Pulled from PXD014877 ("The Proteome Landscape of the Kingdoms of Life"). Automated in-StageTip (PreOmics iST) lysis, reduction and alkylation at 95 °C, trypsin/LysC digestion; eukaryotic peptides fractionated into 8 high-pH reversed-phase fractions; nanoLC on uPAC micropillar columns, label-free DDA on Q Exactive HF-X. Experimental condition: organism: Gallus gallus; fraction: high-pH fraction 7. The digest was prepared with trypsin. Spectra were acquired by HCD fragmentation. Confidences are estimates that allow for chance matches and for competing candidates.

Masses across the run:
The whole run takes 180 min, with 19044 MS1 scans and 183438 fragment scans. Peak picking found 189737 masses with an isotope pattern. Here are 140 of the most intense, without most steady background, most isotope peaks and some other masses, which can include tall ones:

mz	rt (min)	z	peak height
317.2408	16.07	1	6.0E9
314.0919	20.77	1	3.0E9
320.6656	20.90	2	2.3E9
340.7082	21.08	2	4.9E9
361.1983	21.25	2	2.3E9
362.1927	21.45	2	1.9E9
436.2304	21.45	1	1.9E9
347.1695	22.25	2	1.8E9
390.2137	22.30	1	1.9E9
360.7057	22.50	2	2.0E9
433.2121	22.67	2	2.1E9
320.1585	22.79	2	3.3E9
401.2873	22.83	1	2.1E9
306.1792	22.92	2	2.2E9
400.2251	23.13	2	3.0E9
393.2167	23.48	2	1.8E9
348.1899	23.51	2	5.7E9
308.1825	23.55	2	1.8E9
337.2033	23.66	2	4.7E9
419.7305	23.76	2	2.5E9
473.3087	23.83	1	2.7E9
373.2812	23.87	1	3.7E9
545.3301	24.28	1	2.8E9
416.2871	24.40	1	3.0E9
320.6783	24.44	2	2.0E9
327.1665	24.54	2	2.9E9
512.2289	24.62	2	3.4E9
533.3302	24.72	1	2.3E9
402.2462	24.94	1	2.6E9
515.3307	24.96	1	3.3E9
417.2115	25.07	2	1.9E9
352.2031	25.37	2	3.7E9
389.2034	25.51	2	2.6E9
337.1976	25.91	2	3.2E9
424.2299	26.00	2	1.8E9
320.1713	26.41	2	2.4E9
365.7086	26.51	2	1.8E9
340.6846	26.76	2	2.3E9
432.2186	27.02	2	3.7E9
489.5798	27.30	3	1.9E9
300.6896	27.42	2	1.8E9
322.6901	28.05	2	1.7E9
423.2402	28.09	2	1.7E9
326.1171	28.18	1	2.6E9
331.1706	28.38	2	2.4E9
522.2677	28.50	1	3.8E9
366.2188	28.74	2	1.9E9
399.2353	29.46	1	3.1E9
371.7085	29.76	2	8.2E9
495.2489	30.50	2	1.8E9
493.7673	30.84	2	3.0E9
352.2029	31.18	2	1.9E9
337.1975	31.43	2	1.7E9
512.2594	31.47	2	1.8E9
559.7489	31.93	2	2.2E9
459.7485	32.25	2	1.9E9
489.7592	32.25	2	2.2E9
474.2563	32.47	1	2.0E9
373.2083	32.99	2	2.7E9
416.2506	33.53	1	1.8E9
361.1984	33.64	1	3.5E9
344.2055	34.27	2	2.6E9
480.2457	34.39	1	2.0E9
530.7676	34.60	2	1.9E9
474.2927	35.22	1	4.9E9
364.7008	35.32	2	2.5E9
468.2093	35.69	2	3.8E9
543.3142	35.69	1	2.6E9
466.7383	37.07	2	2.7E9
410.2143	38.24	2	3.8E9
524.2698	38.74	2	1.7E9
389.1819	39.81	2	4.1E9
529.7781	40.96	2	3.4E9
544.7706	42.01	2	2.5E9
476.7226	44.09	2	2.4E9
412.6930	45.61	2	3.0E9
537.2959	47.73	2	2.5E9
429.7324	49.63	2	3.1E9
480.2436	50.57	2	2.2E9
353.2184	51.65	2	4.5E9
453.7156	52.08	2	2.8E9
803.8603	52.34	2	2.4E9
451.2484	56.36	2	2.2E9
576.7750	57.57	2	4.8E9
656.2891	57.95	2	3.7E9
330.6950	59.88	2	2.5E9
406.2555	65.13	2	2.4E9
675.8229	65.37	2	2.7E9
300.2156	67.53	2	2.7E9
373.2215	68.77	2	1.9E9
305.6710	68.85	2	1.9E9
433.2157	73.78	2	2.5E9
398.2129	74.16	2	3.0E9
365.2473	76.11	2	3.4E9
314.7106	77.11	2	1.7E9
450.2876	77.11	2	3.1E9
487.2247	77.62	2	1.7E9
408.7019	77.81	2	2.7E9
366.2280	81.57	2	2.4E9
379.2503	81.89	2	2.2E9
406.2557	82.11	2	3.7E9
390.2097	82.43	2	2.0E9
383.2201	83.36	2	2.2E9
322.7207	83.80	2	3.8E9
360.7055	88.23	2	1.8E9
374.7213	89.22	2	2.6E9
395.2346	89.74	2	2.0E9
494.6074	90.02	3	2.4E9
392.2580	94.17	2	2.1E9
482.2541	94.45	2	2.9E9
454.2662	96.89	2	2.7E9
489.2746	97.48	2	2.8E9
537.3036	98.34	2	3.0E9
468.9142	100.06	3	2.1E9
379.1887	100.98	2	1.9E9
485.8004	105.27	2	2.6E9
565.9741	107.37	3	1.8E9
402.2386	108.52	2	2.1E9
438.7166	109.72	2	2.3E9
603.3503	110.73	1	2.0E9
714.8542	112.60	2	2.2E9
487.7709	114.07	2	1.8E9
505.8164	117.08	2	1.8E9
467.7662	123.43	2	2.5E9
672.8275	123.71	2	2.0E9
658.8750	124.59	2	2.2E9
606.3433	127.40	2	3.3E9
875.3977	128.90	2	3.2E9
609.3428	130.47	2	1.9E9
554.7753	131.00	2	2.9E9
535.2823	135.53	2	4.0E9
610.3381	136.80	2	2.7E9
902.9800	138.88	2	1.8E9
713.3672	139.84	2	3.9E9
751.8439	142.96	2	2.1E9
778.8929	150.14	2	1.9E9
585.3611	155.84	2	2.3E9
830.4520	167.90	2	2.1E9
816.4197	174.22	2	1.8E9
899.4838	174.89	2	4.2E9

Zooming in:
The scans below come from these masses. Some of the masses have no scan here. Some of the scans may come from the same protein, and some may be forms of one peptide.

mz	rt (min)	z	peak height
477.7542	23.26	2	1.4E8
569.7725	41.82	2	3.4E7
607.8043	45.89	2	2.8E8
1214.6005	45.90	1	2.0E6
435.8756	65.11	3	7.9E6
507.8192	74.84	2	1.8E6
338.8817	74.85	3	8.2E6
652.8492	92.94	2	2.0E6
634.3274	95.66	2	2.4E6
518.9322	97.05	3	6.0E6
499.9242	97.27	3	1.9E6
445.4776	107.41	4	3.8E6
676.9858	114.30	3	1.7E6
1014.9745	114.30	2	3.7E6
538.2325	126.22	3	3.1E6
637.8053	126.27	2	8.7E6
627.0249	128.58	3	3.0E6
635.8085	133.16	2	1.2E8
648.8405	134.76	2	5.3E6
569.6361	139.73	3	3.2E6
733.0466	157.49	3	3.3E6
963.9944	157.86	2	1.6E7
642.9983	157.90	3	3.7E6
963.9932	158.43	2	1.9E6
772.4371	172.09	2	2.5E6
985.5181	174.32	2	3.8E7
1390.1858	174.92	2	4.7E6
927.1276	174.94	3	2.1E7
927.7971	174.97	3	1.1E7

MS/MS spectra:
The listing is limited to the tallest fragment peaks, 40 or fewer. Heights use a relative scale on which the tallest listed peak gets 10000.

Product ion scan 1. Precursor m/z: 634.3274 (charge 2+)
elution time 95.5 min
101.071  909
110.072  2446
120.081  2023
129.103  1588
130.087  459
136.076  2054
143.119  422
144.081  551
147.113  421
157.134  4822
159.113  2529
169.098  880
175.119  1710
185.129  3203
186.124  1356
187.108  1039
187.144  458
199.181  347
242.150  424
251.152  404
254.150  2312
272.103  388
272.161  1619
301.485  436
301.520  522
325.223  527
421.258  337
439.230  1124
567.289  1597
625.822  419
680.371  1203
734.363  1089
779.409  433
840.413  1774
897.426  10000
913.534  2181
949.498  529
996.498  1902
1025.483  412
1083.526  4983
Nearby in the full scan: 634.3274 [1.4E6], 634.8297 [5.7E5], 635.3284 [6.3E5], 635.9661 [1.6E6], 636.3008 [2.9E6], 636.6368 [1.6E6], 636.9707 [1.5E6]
Annotated peaks: 897.426 [y7], 1083.526 [y9], 157.134 [a2], 185.129 [b2], 159.113 [internal-SV-CO], 254.150 [b3-H2O], 136.076 [immonium Y], 996.498 [y8], 175.119 [y1], 272.161 [b3], 567.289 [y4], 680.371 [y5], 439.230 [y3], 187.108 [internal-SV], 101.071 [immonium Q], 169.098 [internal-SV-H2O], 242.150 [internal-IQ]
Best hit: ALSVGC[+57.0215]IQTYR - very strong, 99%

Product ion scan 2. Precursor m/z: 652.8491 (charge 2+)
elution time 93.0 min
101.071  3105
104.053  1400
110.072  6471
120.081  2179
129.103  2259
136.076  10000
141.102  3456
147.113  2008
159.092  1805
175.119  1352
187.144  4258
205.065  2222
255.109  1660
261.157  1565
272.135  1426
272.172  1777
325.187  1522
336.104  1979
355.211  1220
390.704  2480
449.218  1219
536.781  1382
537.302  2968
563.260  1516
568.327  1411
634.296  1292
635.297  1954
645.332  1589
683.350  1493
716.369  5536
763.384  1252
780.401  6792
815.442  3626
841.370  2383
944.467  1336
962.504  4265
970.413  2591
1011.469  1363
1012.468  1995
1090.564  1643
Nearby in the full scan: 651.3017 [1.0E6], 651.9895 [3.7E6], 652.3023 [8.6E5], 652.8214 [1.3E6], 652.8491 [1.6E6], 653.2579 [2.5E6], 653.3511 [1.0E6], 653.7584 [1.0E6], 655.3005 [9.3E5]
Annotated peaks: 716.369 [y6], 962.504 [y8], 187.144 [a2], 815.442 [y7], 101.071 [immonium Q], 120.081 [immonium F], 1090.564 [y9], 645.332 [y5], 325.187 [b3-H2O], 536.781 [y9-H2O^2], 175.119 [y1]
Best hit: LTQFVANNLER - very strong, 99%
Further peaks fit a co-eluting peptide: M[+15.9949]GMEGMGFGMNK (2+), giving 147.113 [y1], 205.065 [b2], 261.157 [y2], 336.104 [b3], 449.218 [y4], 841.370 [y8], 970.413 [y9]

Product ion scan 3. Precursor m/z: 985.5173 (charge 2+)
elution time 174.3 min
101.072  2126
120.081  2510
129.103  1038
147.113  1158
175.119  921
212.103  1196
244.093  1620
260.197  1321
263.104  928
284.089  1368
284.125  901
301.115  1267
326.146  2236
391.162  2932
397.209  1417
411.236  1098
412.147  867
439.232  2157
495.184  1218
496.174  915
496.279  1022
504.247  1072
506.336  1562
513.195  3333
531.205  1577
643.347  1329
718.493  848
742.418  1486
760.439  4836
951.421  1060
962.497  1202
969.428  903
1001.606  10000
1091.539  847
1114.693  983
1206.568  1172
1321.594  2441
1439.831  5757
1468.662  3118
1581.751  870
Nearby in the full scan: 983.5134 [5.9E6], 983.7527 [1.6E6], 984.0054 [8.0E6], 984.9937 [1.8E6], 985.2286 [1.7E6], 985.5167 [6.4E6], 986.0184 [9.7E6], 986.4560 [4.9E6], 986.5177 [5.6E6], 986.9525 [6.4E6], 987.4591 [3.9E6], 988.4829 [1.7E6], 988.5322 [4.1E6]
Annotated peaks: 1001.606 [y9], 1439.831 [y13], 513.195 [b5-H2O], 120.081 [immonium F], 326.146 [internal-PNN], 439.232 [internal-PNNI], 101.072 [immonium Q], 244.093 [internal-DQ], 531.205 [b5], 506.336 [y4], 397.209 [internal-IPAD], 284.089 [b3-H2O], 643.347 [internal-PADIVF], 260.197 [y2], 301.115 [internal-GDQ], 212.103 [internal-PN], 147.113 [y1], 951.421 [b9-H2O], 129.103 [y1-H2O], 496.279 [internal-PADIV], 1114.693 [y10], 969.428 [b9], 284.125 [internal-PAD], 412.147 [b4-H2O], 718.493 [y6]
Best hit: EGDQTPNNIPADIVFVLK - strong, 90%

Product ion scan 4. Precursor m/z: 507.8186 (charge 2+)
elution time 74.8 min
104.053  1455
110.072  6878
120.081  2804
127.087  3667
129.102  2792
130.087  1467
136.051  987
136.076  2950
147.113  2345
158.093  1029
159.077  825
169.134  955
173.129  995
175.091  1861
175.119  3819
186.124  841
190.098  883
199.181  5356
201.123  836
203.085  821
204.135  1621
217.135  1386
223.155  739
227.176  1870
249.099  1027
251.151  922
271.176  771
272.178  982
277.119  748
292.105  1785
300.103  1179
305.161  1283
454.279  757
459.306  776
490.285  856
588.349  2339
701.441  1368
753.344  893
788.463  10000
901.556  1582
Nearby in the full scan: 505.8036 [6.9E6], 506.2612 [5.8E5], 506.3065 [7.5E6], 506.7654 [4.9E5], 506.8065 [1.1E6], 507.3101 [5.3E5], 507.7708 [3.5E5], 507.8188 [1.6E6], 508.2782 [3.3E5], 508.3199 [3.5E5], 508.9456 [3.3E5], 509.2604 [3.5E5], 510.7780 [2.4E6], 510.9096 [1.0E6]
Annotated peaks: 788.463 [y6], 199.181 [a2], 175.119 [y1], 588.349 [y4], 227.176 [b2], 901.556 [y7], 701.441 [y5], 158.093 [y1-NH3], 459.306 [y3]
Best hit: ILSIEVK[+57.0215]R - moderate, 75%

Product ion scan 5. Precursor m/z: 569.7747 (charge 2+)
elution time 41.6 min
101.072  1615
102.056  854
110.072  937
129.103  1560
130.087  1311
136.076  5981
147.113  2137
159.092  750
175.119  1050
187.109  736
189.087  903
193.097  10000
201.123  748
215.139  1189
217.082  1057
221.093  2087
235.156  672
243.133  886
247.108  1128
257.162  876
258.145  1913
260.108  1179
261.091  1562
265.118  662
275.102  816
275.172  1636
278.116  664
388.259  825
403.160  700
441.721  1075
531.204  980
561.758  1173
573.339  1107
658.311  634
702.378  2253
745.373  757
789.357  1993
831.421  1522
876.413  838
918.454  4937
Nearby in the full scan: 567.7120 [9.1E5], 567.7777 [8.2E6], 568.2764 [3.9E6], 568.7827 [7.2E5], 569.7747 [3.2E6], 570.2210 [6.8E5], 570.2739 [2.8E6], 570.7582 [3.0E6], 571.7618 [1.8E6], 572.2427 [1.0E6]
Annotated peaks: 193.097 [a2], 136.076 [immonium Y], 918.454 [y8], 702.378 [y6], 147.113 [y1], 221.093 [b2], 258.145 [y2-NH3], 275.172 [y2], 101.072 [immonium Q], 129.103 [y1-H2O], 831.421 [y7], 130.087 [y1-NH3], 573.339 [y5], 217.082 [internal-SE], 189.087 [internal-SE-CO], 257.162 [y2-H2O], 102.056 [immonium E], 388.259 [y3]
Best hit: GYSEENAIQK - very strong, 99%

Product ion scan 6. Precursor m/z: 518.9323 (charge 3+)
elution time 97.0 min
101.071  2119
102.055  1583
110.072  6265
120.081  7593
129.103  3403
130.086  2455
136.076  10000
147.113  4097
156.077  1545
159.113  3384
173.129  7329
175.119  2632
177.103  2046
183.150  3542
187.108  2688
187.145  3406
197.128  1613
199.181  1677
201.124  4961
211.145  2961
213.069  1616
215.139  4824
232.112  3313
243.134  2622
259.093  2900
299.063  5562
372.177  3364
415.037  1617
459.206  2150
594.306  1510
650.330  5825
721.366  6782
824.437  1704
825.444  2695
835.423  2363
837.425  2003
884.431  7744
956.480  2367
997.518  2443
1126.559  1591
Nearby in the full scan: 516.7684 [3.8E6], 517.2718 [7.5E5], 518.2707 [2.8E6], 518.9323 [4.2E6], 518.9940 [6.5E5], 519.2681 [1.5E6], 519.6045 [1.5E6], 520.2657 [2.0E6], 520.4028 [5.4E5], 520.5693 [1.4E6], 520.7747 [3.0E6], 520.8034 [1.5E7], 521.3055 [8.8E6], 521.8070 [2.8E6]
Annotated peaks: 136.076 [immonium Y], 884.431 [y7], 721.366 [y6], 650.330 [y5], 147.113 [y1], 129.103 [y1-H2O], 159.113 [a2], 372.177 [internal-LEE], 187.108 [b2], 130.086 [y1-NH3], 997.518 [y8], 459.206 [internal-SLEE], 1126.559 [y9], 102.055 [immonium E]
Best hit: VSLEEIYAGC[+57.0215]TK[+57.0215]K - moderate, 70%

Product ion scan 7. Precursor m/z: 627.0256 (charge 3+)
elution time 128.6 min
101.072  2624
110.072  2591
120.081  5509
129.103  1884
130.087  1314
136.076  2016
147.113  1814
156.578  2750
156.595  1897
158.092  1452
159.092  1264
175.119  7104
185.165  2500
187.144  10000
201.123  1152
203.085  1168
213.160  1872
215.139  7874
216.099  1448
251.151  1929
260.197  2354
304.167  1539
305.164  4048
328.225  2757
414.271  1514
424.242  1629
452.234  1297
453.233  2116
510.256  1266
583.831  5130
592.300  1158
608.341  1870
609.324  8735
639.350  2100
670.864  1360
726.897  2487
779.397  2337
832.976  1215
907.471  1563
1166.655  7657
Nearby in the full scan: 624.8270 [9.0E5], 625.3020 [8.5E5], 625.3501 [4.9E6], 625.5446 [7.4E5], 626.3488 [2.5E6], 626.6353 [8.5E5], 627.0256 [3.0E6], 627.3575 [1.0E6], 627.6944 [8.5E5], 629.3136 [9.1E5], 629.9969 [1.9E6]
Annotated peaks: 187.144 [a2], 215.139 [b2], 1166.655 [y11], 583.831 [y11^2], 328.225 [b3], 101.072 [immonium Q], 726.897 [y14^2], 260.197 [y2], 639.350 [y12-NH3^2], 129.103 [y1-H2O], 147.113 [y1], 130.087 [y1-NH3], 832.976 [y16^2]
Best hit: TLLVASQPGDVIRPGDLK - strong, 90%

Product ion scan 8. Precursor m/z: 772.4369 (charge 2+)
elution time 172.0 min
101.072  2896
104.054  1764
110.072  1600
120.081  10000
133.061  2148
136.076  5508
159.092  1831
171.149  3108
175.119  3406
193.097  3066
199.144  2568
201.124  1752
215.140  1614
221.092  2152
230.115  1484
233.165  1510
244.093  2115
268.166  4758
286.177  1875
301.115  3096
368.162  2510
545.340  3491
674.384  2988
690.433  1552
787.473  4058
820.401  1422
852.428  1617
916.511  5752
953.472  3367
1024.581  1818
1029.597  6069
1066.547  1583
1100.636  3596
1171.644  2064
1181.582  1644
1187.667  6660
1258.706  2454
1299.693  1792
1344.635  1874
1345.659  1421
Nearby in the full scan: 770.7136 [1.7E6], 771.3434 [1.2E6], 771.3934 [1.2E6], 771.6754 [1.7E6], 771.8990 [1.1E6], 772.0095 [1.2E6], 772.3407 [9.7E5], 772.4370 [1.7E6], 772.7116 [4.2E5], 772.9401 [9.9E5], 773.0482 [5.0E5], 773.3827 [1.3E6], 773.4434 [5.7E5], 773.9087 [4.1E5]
Annotated peaks: 1187.667 [y11], 1029.597 [y9], 916.511 [y8], 268.166 [b3-H2O], 787.473 [y7], 1100.636 [y10], 545.340 [y5], 175.119 [y1], 674.384 [y6], 1258.706 [y12], 286.177 [b3], 230.115 [internal-ASA]
Best hit: ATLASALELEGTVLR - very strong, 99%

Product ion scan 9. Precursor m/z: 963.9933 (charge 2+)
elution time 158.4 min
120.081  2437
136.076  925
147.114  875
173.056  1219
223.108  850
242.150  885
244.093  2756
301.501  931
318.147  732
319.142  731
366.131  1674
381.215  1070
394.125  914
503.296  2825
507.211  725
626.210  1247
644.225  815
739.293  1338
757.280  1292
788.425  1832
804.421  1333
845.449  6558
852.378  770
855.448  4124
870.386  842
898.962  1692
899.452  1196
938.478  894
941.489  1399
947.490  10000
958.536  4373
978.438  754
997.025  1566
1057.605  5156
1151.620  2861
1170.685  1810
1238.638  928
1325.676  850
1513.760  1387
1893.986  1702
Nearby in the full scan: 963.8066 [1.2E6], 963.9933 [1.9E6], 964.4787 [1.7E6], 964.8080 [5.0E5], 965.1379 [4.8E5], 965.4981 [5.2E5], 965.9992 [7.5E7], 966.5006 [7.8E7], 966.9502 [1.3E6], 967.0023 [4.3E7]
Annotated peaks: 845.449 [y11], 1057.605 [y13], 958.536 [y12], 788.425 [y10], 1170.685 [y14], 366.131 [b3], 739.293 [b6-H2O], 626.210 [b5-H2O], 136.076 [immonium Y], 394.125 [internal-DYD], 242.150 [internal-GLA], 147.114 [y1], 223.108 [a2], 870.386 [b7], 644.225 [b5], 852.378 [b7-H2O], 507.211 [internal-DYDL]
Best hit: SYDYDLIVIGGGSGGLAAAK - strong, 90%

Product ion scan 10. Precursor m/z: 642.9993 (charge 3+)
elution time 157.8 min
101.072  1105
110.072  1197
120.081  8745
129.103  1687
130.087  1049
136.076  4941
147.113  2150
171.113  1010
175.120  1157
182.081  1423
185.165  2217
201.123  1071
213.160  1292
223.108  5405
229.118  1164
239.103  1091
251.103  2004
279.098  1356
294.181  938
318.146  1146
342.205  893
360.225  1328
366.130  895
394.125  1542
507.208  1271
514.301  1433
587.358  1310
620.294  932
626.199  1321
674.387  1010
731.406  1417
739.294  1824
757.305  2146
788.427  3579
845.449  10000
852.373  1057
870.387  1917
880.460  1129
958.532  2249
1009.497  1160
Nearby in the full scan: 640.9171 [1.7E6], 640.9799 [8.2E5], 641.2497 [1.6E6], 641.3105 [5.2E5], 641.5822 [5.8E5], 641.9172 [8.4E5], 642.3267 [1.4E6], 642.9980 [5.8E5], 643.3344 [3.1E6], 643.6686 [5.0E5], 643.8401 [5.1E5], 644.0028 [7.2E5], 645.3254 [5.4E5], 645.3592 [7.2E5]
Same neutral mass as scan 9, in a different charge state. The peaks in common include scan 9's b3, b7, y1, y10, y11 and y12.
Annotated peaks: 845.449 [y11], 223.108 [a2], 136.076 [immonium Y], 788.427 [y10], 958.532 [y12], 185.165 [internal-IV-CO], 147.113 [y1], 757.305 [b6], 251.103 [b2], 870.387 [b7], 739.294 [b6-H2O], 129.103 [y1-H2O], 394.125 [internal-DYD], 731.406 [y9], 279.098 [internal-YD], 360.225 [y4], 213.160 [internal-IV], 507.208 [internal-DYDL], 229.118 [internal-DL], 201.123 [y2-NH3], 852.373 [b7-H2O], 130.087 [y1-NH3], 171.113 [internal-IG], 674.387 [y8], 294.181 [y7^2], 366.130 [b3], 342.205 [internal-DLI]
Best hit: SYDYDLIVIGGGSGGLAAAK - very strong, 99%

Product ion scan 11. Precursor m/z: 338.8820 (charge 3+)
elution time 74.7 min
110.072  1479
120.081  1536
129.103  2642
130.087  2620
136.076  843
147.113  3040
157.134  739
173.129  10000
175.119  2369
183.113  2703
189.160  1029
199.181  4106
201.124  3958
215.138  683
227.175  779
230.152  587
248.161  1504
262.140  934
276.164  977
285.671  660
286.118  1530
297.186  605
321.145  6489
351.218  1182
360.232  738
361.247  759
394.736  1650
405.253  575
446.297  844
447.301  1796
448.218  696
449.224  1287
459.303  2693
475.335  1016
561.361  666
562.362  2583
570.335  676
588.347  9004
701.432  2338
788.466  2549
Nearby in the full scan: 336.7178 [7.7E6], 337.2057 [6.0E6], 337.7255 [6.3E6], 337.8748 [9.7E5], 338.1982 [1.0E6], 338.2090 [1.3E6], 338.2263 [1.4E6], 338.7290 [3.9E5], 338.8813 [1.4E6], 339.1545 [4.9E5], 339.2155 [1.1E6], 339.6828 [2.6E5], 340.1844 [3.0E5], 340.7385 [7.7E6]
Annotated peaks: 588.347 [y4], 199.181 [a2], 459.303 [y3], 788.466 [y6], 175.119 [y1], 701.432 [y5], 394.736 [y6^2], 351.218 [y5^2], 227.175 [b2], 360.232 [y2], 570.335 [y4-H2O], 285.671 [y4-H2O^2], 230.152 [y3^2]
Best hit: ILSIEVK[+57.0215]R - weak, 60% / SLLLEVGRK - very weak, 30%
Different peptides fit this precursor.

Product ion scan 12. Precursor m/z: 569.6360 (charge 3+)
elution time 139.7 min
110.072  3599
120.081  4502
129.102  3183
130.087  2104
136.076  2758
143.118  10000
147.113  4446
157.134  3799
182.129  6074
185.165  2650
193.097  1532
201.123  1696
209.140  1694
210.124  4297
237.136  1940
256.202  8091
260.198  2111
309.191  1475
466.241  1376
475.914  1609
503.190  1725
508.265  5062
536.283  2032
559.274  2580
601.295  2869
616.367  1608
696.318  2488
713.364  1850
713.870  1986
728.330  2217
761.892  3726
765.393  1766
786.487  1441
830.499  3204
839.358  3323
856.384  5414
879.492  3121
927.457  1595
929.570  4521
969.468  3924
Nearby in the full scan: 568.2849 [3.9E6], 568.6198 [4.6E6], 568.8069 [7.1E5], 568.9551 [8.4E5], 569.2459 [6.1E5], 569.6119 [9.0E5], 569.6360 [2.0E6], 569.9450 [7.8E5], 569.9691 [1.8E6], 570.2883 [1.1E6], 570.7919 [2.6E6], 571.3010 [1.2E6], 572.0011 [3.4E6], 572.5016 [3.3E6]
Annotated peaks: nothing assigned
Best hit: not identified

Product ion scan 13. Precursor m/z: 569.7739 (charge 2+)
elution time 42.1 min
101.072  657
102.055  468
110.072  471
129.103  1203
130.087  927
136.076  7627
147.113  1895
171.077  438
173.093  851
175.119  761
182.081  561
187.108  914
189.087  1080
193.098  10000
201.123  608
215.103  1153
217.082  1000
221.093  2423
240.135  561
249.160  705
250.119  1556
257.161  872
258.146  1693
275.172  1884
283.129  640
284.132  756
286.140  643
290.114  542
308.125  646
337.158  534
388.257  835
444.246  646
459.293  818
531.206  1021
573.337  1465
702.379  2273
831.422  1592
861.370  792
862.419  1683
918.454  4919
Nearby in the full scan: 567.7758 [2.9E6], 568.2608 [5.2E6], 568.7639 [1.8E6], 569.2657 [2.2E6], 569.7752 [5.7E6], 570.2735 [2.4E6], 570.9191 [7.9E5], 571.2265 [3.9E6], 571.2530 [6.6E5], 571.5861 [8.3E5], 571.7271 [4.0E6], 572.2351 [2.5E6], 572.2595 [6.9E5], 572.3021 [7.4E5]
Same precursor as scan 5. The peaks in common include that scan's b2, y1, y2, y3, y5, y6, y7 and y8.
Annotated peaks: 193.098 [a2], 136.076 [immonium Y], 918.454 [y8], 221.093 [b2], 702.379 [y6], 147.113 [y1], 275.172 [y2], 258.146 [y2-NH3], 831.422 [y7], 573.337 [y5], 129.103 [y1-H2O], 189.087 [internal-SE-CO], 217.082 [internal-SE], 130.087 [y1-NH3], 257.161 [y2-H2O], 388.257 [y3], 459.293 [y4], 101.072 [immonium Q], 308.125 [b3], 290.114 [b3-H2O], 102.055 [immonium E]
Best hit: GYSEENAIQK - very strong, 99%

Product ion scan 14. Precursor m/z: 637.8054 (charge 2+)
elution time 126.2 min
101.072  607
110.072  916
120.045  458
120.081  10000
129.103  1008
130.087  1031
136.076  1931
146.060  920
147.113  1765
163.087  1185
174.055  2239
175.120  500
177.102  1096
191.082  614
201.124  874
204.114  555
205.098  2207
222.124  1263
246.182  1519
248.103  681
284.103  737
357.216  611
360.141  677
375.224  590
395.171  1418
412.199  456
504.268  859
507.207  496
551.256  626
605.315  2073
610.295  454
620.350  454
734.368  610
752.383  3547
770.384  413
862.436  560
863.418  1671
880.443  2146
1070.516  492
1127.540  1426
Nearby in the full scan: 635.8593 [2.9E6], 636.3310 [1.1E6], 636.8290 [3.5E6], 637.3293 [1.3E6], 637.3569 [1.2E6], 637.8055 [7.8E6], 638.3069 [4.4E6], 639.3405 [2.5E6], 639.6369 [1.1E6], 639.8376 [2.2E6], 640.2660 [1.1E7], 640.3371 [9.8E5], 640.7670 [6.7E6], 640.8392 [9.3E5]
Annotated peaks: 120.081 [immonium F], 752.383 [y6], 205.098 [b2], 880.443 [y7], 605.315 [y5], 147.113 [y1], 863.418 [y7-NH3], 246.182 [y2], 1127.540 [y9], 395.171 [b3], 177.102 [a2], 130.087 [y1-NH3], 129.103 [y1-H2O], 504.268 [y4], 248.103 [internal-GW[+3.9949]], 360.141 [internal-TEE], 357.216 [y3-H2O], 734.368 [y6-H2O], 101.072 [immonium Q], 375.224 [y3], 862.436 [y7-H2O], 507.207 [internal-FTEE], 1070.516 [y8]
Best hit: FGW[+3.9949]QFTEEVK - strong, 90%

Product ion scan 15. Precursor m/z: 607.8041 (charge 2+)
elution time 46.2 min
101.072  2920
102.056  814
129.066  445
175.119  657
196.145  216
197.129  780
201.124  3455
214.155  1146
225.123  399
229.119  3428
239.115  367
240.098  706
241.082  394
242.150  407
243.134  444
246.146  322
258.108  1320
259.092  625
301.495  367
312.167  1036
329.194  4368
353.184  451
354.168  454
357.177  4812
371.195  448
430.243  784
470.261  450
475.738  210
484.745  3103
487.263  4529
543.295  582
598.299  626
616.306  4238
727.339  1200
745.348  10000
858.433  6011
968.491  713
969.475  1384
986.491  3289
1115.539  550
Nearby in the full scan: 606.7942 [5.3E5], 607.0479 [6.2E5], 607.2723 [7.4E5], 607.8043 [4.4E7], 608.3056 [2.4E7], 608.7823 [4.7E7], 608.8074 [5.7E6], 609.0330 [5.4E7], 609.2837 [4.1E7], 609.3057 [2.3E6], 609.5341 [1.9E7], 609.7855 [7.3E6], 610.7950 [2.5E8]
Annotated peaks: 745.348 [y7], 858.433 [y8], 357.177 [b3], 487.263 [y5], 329.194 [y3], 616.306 [y6], 201.124 [a2], 229.119 [b2], 986.491 [y9], 484.745 [y9-H2O^2], 101.072 [immonium Q], 258.108 [internal-EQ], 727.339 [y7-H2O], 214.155 [internal-QI-CO], 312.167 [y3-NH3], 102.056 [immonium E], 430.243 [y4], 240.098 [internal-EQ-H2O], 175.119 [y1], 598.299 [y6-H2O], 259.092 [internal-EE], 1115.539 [y10], 353.184 [internal-EQI-H2O], 470.261 [b4], 371.195 [internal-EQI], 243.134 [internal-IE], 242.150 [internal-QI], 225.123 [internal-IE-H2O], 241.082 [internal-EE-H2O]
Best hit: VEQIEEGTPGR - very strong, 99%

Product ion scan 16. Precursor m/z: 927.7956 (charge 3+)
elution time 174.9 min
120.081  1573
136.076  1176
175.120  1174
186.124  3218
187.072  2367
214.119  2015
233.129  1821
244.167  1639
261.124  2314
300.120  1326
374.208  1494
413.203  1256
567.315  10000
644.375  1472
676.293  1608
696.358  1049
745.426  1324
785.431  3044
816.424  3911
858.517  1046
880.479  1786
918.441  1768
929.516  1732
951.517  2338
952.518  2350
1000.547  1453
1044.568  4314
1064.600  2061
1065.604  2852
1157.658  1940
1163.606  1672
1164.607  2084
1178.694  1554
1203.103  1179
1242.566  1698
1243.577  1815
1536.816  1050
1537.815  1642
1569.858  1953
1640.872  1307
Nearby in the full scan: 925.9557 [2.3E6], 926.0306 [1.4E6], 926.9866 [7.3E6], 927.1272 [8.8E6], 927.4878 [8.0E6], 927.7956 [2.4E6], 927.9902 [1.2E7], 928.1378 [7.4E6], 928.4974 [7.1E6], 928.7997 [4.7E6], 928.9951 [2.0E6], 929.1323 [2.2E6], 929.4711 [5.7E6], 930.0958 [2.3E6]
Annotated peaks: 816.424 [y7], 1164.607 [y10 13C], 1243.577 [b11 13C], 929.516 [y8], 1242.566 [b11], 1163.606 [y10], 1537.815 [y13 13C], 644.375 [y5], 1000.547 [y9], 136.076 [immonium Y], 175.120 [y1], 1536.816 [y13]
Best hit: IPVDDMEQTNVPYIYAIGDILQDR as its M+3 isotope - strong, 90%

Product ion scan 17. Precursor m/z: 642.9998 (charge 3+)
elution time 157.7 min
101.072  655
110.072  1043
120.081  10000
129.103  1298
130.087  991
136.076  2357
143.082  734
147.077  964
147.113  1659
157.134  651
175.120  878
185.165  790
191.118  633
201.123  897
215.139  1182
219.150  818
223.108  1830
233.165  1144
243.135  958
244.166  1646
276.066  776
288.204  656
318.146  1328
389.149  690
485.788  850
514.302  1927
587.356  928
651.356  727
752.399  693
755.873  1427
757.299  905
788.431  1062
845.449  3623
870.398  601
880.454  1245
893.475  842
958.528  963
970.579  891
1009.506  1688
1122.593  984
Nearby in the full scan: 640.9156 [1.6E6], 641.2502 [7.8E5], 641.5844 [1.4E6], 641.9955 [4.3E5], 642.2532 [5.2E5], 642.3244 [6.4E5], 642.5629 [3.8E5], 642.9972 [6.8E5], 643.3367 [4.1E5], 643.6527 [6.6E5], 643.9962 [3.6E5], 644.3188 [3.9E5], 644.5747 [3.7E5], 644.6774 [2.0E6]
Same precursor as scan 10 and at about the same time. Shared peaks include scan 10's b6, b7, y1, y10, y11 and y12.
Annotated peaks: 845.449 [y11], 136.076 [immonium Y], 223.108 [a2], 147.113 [y1], 129.103 [y1-H2O], 788.431 [y10], 130.087 [y1-NH3], 958.528 [y12], 587.356 [y7], 757.299 [b6], 201.123 [y2-NH3], 870.398 [b7]
Best hit: SYDYDLIVIGGGSGGLAAAK - strong, 90%

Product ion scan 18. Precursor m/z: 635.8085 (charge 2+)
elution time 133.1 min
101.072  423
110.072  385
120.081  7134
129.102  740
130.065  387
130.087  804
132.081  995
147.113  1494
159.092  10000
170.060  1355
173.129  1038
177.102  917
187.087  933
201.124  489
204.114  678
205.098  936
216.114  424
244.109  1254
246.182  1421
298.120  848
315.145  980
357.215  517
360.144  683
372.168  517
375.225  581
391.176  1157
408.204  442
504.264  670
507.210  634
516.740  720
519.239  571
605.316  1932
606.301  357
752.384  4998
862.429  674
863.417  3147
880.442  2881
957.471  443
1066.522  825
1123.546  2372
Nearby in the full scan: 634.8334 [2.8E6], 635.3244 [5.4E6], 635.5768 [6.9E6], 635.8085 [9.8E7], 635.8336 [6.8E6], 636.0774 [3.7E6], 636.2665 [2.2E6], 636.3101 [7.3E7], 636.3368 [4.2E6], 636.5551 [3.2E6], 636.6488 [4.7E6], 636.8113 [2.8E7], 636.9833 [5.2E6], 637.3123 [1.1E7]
Against scan 14, the neutral mass is about 3.99 Da lighter. Shared peaks include scan 14's b2, y1, y2, y3, y4, y5, y6 and y7. Shifted by that mass: that scan's b3 to 391.176, y8 to 1066.522, y9 to 1123.546.
Annotated peaks: 159.092 [immonium W], 120.081 [immonium F], 752.384 [y6], 863.417 [y7-NH3], 880.442 [y7], 1123.546 [y9], 605.316 [y5], 147.113 [y1], 246.182 [y2], 244.109 [internal-GW], 391.176 [b3], 315.145 [internal-WQ], 205.098 [b2], 187.087 [b2-H2O], 177.102 [a2], 1066.522 [y8], 130.087 [y1-NH3], 129.102 [y1-H2O], 360.144 [internal-TEE], 862.429 [y7-H2O], 504.264 [y4], 507.210 [internal-FTEE], 375.225 [y3], 519.239 [b4], 357.215 [y3-H2O], 372.168 [internal-GWQ], 216.114 [internal-GW-CO], 101.072 [immonium Q]
Best hit: FGWQFTEEVK - very strong, 99%

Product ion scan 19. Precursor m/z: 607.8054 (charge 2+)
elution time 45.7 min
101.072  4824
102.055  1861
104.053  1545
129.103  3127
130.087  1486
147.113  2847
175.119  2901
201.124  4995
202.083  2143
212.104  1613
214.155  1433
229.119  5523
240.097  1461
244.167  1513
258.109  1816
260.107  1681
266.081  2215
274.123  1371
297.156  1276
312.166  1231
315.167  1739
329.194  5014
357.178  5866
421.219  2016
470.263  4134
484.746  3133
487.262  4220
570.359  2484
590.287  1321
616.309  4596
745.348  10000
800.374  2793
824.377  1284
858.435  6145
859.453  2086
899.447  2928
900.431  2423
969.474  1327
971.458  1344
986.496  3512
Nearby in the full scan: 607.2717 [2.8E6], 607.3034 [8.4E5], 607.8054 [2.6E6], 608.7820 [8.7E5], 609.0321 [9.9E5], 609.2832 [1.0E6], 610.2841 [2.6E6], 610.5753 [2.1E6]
The same precursor as scan 15. Shared peaks include that scan's b4, y1, y3, y5, y6, y7, y8 and y9.
Annotated peaks: 745.348 [y7], 858.435 [y8], 357.178 [b3], 229.119 [b2], 329.194 [y3], 201.124 [a2], 101.072 [immonium Q], 616.309 [y6], 487.262 [y5], 470.263 [b4], 986.496 [y9], 484.746 [y9-H2O^2], 175.119 [y1], 102.055 [immonium E], 258.109 [internal-EQ], 240.097 [internal-EQ-H2O], 969.474 [y9-NH3], 312.166 [y3-NH3]
Best hit: VEQIEEGTPGR - very strong, 99%

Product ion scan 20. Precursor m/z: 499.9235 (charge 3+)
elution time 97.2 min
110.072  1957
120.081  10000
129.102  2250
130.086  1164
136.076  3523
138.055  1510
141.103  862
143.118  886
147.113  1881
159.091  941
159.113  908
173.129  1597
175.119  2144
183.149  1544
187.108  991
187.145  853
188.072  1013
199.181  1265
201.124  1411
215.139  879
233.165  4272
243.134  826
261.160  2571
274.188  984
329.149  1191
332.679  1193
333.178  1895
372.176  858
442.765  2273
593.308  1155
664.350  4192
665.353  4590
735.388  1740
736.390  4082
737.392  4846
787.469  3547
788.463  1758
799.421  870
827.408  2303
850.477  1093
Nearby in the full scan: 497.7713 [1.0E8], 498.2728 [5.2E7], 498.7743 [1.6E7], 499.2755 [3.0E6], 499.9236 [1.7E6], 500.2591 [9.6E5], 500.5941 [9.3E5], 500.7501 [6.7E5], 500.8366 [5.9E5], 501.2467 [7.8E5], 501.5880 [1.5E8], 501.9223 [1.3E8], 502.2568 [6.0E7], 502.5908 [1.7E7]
Annotated peaks: 664.350 [y6], 136.076 [immonium Y], 827.408 [y7], 129.102 [y1-H2O], 147.113 [y1], 332.679 [y6^2], 130.086 [y1-NH3], 593.308 [y5], 187.108 [b2], 159.113 [a2], 372.176 [internal-LEE]
Best hit: VSLEEIYAGC[+57.0215]TKK - strong, 90%

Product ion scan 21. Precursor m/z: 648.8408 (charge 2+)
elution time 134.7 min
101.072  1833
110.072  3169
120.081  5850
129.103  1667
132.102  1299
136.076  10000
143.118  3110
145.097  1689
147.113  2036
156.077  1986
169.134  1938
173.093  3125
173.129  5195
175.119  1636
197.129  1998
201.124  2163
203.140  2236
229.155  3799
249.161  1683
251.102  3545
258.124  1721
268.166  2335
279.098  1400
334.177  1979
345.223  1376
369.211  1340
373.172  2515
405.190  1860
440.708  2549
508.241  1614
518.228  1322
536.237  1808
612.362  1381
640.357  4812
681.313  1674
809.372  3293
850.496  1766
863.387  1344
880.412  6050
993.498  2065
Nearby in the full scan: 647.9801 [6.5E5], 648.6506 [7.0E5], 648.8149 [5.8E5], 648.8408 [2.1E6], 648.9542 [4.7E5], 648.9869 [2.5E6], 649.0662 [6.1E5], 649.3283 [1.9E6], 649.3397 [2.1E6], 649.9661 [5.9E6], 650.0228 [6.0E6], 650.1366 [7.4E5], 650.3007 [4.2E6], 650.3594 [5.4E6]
Annotated peaks: 880.412 [b8], 809.372 [b7], 110.072 [immonium H], 440.708 [b8^2], 203.140 [y2], 993.498 [b9], 405.190 [b7^2], 101.072 [immonium Q], 681.313 [b6], 863.387 [b8-NH3], 132.102 [y1]
Best hit: NVHC[+57.0215]GLQALTAL - very strong, 99%

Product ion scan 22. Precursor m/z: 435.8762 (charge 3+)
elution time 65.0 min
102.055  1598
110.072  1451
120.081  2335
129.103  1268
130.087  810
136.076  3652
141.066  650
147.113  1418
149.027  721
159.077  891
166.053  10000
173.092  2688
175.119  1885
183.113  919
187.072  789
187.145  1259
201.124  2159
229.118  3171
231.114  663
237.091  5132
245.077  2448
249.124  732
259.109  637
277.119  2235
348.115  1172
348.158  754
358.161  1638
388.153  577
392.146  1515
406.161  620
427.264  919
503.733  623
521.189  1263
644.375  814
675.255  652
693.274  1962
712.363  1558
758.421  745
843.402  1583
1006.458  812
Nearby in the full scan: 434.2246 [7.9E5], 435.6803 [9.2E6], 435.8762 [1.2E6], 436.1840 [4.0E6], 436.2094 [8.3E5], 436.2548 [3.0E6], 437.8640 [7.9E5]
Annotated peaks: 136.076 [immonium Y], 102.055 [immonium E], 843.402 [y7], 712.363 [y6], 110.072 [immonium H], 147.113 [y1], 129.103 [y1-H2O], 1006.458 [y8], 130.087 [y1-NH3], 503.733 [y8^2]
Best hit: IGEYMEEHGIK - strong, 90%

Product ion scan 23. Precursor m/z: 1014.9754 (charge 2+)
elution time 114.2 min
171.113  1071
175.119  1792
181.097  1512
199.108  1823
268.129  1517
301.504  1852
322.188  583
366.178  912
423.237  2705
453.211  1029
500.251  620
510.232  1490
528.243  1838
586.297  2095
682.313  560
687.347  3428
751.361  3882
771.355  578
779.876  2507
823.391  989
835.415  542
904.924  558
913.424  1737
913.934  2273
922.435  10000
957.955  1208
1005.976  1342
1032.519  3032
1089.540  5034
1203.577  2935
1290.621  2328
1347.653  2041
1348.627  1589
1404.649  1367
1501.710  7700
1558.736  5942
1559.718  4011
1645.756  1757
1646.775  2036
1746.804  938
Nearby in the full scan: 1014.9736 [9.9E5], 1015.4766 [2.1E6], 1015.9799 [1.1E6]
Annotated peaks: 922.435 [y18^2], 1501.710 [y14], 1558.736 [y15], 1089.540 [y9], 751.361 [y14^2], 687.347 [y5], 1032.519 [y8], 1203.577 [y10], 423.237 [y3], 779.876 [y15^2], 1290.621 [y11], 913.934 [y18-NH3^2], 586.297 [y4], 1347.653 [y12], 528.243 [b7], 199.108 [internal-PT], 175.119 [y1], 1645.756 [y16], 913.424 [y18-H2O^2], 181.097 [internal-PT-H2O], 510.232 [b7-H2O], 1404.649 [y13], 1005.976 [prec-H2O^2], 957.955 [y19^2], 171.113 [internal-PT-CO], 453.211 [b6-H2O], 823.391 [y16^2], 1746.804 [y17], 366.178 [b5-H2O], 500.251 [a7], 322.188 [y2], 771.355 [y15-NH3^2], 682.313 [b9]
Best hit: GGAPTSGPGGSNGPTFTYTFR - very strong, 99%

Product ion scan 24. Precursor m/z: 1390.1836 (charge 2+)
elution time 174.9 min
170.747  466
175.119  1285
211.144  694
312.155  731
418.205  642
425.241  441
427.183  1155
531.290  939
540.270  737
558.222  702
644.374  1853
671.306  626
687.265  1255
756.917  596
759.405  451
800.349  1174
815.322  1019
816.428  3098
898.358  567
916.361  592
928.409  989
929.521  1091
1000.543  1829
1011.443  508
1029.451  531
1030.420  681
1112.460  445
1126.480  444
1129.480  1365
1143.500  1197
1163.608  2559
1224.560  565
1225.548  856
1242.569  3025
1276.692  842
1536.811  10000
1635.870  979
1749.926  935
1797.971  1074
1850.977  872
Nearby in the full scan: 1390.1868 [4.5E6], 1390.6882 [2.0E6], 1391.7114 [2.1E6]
Annotated peaks: 1536.811 [y13], 816.428 [y7], 1242.569 [b11], 1163.608 [y10], 644.374 [y5], 1000.543 [y9], 175.119 [y1], 687.265 [internal-PVDDME], 1143.500 [b10], 800.349 [b7], 427.183 [internal-PVDD], 928.409 [b8], 1635.870 [y14], 531.290 [y4], 1749.926 [y15], 1850.977 [y16], 1225.548 [b11-NH3], 1276.692 [y11], 540.270 [b5], 312.155 [internal-PVD], 558.222 [internal-PVDDM], 211.144 [b2], 418.205 [y3], 671.306 [b6], 1224.560 [b11-H2O], 1029.451 [b9], 1011.443 [b9-H2O], 759.405 [y6], 1126.480 [b10-NH3], 425.241 [b4]
Best hit: IPVDDMEQTNVPYIYAIGDILQDR as its M+1 isotope - very strong, 99%

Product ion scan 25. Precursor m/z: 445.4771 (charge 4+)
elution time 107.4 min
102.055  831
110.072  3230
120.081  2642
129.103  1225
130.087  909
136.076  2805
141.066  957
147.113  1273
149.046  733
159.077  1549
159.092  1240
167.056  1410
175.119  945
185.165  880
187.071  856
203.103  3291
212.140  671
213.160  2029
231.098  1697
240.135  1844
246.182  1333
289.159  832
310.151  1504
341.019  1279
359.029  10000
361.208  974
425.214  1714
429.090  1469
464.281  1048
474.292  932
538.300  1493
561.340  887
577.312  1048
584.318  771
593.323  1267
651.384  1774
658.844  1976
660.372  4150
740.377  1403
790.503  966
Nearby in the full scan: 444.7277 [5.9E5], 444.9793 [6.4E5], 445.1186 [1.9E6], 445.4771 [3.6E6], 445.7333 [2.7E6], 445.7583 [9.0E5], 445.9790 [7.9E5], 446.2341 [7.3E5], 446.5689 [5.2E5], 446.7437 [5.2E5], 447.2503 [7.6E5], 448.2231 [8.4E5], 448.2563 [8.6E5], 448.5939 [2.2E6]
Annotated peaks: 110.072 [immonium H], 136.076 [immonium Y], 120.081 [immonium F], 658.844 [y10^2], 740.377 [y11^2], 593.323 [y9^2], 464.281 [y7^2], 790.503 [y6], 175.119 [y1], 102.055 [immonium E], 584.318 [y9-H2O^2]
Best hit: IGEYMEEHGIK[+57.0215]FIR - very weak, 35%

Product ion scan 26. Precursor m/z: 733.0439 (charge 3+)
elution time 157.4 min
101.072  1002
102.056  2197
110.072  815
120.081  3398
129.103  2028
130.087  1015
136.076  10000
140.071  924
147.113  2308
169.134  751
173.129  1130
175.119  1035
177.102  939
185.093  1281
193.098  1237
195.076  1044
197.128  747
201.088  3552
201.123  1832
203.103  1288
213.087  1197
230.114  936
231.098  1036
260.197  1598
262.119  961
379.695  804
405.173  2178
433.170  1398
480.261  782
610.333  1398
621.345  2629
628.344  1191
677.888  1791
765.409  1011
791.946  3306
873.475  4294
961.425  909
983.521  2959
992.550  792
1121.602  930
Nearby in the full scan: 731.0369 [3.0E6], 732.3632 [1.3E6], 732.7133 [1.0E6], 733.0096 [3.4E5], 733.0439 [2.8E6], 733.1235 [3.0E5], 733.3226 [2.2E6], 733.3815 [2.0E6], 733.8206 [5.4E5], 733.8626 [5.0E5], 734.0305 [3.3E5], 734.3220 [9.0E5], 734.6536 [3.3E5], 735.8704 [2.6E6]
Annotated peaks: 136.076 [immonium Y], 873.475 [y16^2], 791.946 [y15^2], 983.521 [y18^2], 621.345 [y12^2], 147.113 [y1], 102.056 [a1], 129.103 [y1-H2O], 201.123 [internal-SL], 677.888 [y13^2], 260.197 [y2], 433.170 [b4-H2O], 203.103 [a2], 213.087 [b2-H2O], 173.129 [internal-SL-CO], 231.098 [b2], 130.087 [y1-NH3]
Best hit: ETGYYDLLGVRPGASLDEIK as its M+1 isotope - strong, 90%

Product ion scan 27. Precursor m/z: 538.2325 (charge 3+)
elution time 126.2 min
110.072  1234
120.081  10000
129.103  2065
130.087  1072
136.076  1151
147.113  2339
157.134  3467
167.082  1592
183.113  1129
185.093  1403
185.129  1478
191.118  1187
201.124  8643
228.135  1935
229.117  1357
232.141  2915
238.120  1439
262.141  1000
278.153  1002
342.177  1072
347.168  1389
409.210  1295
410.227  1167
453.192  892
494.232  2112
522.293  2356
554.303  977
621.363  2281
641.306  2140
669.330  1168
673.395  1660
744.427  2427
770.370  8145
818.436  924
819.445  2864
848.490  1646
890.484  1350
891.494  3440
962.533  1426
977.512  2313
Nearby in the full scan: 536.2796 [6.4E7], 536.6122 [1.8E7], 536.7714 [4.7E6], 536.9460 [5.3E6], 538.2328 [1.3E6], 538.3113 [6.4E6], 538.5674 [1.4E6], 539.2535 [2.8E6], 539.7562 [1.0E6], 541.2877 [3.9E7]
Annotated peaks: 120.081 [immonium F], 232.141 [y2], 641.306 [y5], 494.232 [y4], 347.168 [y3], 110.072 [immonium H], 453.192 [internal-PHAM[+15.9949]]
Best hit: GDPHAM[+15.9949]FAEFFDGR - strong, 90%
Further peaks fit a co-eluting peptide: LNNLVLFDK (2+), giving 147.113 [y1], 228.135 [b2], 262.141 [y2], 342.177 [b3], 409.210 [y3], 522.293 [y4], 621.363 [y5], 848.490 [y7], 962.533 [y8]

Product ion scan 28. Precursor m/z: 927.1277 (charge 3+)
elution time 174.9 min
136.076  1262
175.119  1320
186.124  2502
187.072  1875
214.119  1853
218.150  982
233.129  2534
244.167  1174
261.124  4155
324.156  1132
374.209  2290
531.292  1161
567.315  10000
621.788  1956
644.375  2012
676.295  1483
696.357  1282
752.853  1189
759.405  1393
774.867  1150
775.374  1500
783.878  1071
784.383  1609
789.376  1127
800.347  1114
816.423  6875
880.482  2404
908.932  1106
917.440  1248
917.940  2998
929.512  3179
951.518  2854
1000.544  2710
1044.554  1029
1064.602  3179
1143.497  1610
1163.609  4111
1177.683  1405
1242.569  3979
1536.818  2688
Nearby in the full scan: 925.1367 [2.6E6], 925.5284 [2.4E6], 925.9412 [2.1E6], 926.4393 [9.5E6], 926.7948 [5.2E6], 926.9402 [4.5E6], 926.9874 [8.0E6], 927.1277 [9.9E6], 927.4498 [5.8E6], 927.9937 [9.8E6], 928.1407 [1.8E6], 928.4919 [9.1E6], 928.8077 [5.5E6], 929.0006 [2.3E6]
Annotated peaks: 816.423 [y7], 1163.609 [y10], 1242.569 [b11], 929.512 [y8], 1000.544 [y9], 1536.818 [y13], 374.209 [internal-PYI], 644.375 [y5], 1143.497 [b10], 759.405 [y6], 175.119 [y1], 136.076 [immonium Y], 531.292 [y4], 800.347 [b7]
Best hit: IPVDDMEQTNVPYIYAIGDILQDR as its M+1 isotope - strong, 90%

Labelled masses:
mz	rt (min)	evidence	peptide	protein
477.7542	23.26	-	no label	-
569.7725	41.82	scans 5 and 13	GYSEENAIQK	TXNRD1
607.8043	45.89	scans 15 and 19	VEQIEEGTPGR	TXNRD1
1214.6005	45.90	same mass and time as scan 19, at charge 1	VEQIEEGTPGR	TXNRD1
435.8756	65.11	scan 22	IGEYMEEHGIK	TXNRD1
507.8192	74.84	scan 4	ILSIEVK[+57.0215]R (uncertain)	DNAJB1, if the peptide is right
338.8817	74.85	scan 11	ILSIEVK[+57.0215]R (uncertain)	DNAJB1, if the peptide is right
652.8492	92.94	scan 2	LTQFVANNLER	BORCS6
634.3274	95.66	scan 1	ALSVGC[+57.0215]IQTYR	BORCS6
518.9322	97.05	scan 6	VSLEEIYAGC[+57.0215]TK[+57.0215]K (uncertain)	DNAJB1, if the peptide is right
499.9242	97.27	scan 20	VSLEEIYAGC[+57.0215]TKK	DNAJB1
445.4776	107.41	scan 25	IGEYMEEHGIK[+57.0215]FIR (only a guess)	TXNRD1, if the peptide is right
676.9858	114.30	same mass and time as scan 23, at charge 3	GGAPTSGPGGSNGPTFTYTFR	DNAJB1
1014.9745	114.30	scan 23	GGAPTSGPGGSNGPTFTYTFR	DNAJB1
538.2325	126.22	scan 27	GDPHAM[+15.9949]FAEFFDGR	DNAJB1
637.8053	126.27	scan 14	FGW[+3.9949]QFTEEVK	TXNRD1
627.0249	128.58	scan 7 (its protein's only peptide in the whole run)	TLLVASQPGDVIRPGDLK	DnaJ homolog subfamily A member 1 (A0A8V1AFD3) (rests on one peptide)
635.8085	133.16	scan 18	FGWQFTEEVK	TXNRD1
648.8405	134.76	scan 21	NVHC[+57.0215]GLQALTAL	BORCS6
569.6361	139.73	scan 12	no label	-
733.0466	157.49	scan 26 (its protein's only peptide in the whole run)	ETGYYDLLGVRPGASLDEIK as its M+1 isotope	DnaJ homolog subfamily A member 1 (A0A8V1AFD3) (rests on one peptide)
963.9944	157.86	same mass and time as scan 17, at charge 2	SYDYDLIVIGGGSGGLAAAK	TXNRD1
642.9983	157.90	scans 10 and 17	SYDYDLIVIGGGSGGLAAAK	TXNRD1
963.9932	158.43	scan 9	SYDYDLIVIGGGSGGLAAAK	TXNRD1
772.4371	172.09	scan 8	ATLASALELEGTVLR	BORCS6
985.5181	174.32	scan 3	EGDQTPNNIPADIVFVLK	DNAJB1
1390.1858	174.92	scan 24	IPVDDMEQTNVPYIYAIGDILQDR as its M+1 isotope	TXNRD1
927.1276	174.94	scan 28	IPVDDMEQTNVPYIYAIGDILQDR as its M+1 isotope	TXNRD1
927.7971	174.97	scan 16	IPVDDMEQTNVPYIYAIGDILQDR as its M+3 isotope	TXNRD1

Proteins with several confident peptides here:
- Scans 1, 2, 8 and 21: 4 peptides of BLOC-1 related complex subunit 6 (BORCS6, A0A8V0XKM5). These scans cover residues 220-234, 238-248 and 298-318 of its 374 residues.
- Scans 3, 20, 23 and 27: 4 peptides of DnaJ heat shock protein family (Hsp40) member B1 (DNAJB1, A0A3Q2UAA1). These scans cover residues 74-108, 168-180 and 221-238 of its 338 residues. Scans 4, 6 and 11 may belong here too.
- Scans 5, 9, 10, 13, 14, 15, 16, 17, 18, 19, 22, 24 and 28: 6 peptides of Thioredoxin reductase 1, cytoplasmic (TXNRD1, A0A8V0Y695). These scans cover residues 43-62, 119-128, 269-279, 289-299, 349-372 and 417-426 of its 530 residues. Scan 25 may belong here too.
- Scans 7 and 26: 2 peptides of DnaJ homolog subfamily A member 1 (LOC425431, A0A8V1AFD3). These scans cover residues 91-110 and 377-394 of its 492 residues.